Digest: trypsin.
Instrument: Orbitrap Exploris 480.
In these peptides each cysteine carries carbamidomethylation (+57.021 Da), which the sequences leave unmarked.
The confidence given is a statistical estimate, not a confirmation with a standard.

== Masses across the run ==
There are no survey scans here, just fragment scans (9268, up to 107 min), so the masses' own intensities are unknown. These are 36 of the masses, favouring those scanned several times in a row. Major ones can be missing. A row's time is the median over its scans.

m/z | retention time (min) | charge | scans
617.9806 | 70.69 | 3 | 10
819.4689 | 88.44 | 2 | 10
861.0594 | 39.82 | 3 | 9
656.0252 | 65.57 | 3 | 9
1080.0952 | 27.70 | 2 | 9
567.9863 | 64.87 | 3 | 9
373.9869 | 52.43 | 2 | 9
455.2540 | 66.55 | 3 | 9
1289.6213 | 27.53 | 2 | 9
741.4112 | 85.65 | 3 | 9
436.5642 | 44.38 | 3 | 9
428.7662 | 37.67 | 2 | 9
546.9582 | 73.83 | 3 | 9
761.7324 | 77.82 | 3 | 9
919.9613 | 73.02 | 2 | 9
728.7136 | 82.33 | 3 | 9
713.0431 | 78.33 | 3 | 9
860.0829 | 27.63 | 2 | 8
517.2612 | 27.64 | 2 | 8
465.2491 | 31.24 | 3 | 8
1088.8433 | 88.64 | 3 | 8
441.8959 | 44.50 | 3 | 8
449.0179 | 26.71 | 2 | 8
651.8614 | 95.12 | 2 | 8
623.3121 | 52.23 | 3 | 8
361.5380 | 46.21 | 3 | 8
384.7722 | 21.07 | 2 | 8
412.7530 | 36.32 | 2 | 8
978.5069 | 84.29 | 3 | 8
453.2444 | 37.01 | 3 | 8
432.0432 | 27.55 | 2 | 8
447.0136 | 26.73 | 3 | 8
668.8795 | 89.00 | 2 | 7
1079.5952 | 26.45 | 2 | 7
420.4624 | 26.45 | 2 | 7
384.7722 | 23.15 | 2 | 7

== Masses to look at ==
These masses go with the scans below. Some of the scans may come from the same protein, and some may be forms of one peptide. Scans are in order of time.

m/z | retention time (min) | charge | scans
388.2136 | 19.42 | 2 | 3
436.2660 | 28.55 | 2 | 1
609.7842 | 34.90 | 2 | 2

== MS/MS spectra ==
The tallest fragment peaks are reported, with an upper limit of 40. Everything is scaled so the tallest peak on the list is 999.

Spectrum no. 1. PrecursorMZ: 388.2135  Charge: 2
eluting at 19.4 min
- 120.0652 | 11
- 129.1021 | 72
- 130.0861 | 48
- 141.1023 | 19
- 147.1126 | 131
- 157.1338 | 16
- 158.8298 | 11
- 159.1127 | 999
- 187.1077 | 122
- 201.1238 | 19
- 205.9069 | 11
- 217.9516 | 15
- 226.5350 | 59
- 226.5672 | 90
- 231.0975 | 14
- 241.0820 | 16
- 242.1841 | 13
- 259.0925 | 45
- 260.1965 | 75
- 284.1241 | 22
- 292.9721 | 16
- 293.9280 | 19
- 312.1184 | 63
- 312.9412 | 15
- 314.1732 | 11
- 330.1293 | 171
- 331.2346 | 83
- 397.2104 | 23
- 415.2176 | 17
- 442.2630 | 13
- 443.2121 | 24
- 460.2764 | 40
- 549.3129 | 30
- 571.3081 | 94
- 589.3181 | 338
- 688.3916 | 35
First choice: SVEEAIK
Reliability: almost certain, 99%
Runners-up: none in contention
Source protein: a variant or close relative of EF-hand domain-containing protein (ENT78_06540, A0A7V4NFN0, Fervidobacterium pennivorans)
Peak assignments: 129.1021 [y1-H2O], 130.0861 [y1-NH3], 147.1126 [y1], 159.1127 [a2], 187.1077 [b2], 231.0975 [internal EE-CO], 241.0820 [internal EE-H2O], 242.1841 [y2-H2O], 259.0925 [internal EE], 260.1965 [y2], 312.1184 [internal EEA-H2O], 314.1732 [internal EAI], 330.1293 [internal EEA], 331.2346 [y3], 442.2630 [y4-H2O], 443.2121 [internal EEAI], 460.2764 [y4], 571.3081 [y5-H2O], 589.3181 [y5], 688.3916 [y6]

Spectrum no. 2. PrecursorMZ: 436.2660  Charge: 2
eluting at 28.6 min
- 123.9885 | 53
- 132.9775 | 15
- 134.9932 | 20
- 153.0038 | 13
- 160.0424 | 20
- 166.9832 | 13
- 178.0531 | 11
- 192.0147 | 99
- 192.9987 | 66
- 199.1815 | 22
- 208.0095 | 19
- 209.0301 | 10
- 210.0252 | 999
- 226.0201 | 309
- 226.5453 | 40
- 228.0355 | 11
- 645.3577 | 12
First choice: LLEVIER
Reliability: less likely, 30%
Runners-up: IIEVLER (less likely, 30%); another sequence or form (about even, 40%)
Peak assignments (first sequence): 199.1815 [a2], 645.3577 [y5]

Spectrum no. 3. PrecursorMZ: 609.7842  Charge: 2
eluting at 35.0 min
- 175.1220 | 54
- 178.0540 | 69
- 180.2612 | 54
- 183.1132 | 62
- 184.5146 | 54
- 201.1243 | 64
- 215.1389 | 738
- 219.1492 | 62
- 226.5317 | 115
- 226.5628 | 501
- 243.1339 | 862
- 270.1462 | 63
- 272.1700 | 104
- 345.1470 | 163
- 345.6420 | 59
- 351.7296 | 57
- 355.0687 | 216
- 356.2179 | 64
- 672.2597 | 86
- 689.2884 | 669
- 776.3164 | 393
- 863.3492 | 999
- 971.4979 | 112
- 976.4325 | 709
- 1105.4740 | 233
First choice: IEISSPCCPR
Reliability: almost certain, 99%
Runners-up: none in contention
Peak assignments: 183.1132 [internal IS-H2O], 201.1243 [internal IS], 215.1389 [a2], 243.1339 [b2], 272.1700 [y2], 345.1470 [y5²⁺], 356.2179 [b3], 672.2597 [y5-NH3], 689.2884 [y5], 776.3164 [y6], 863.3492 [y7], 976.4325 [y8], 1105.4740 [y9]

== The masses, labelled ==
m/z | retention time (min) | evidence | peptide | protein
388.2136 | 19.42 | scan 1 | SVEEAIK | a variant or close relative of EF-hand domain-containing protein (A0A7V4NFN0)
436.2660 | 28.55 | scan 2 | LLEVIER (only a guess) | -
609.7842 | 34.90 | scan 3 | IEISSPCCPR | -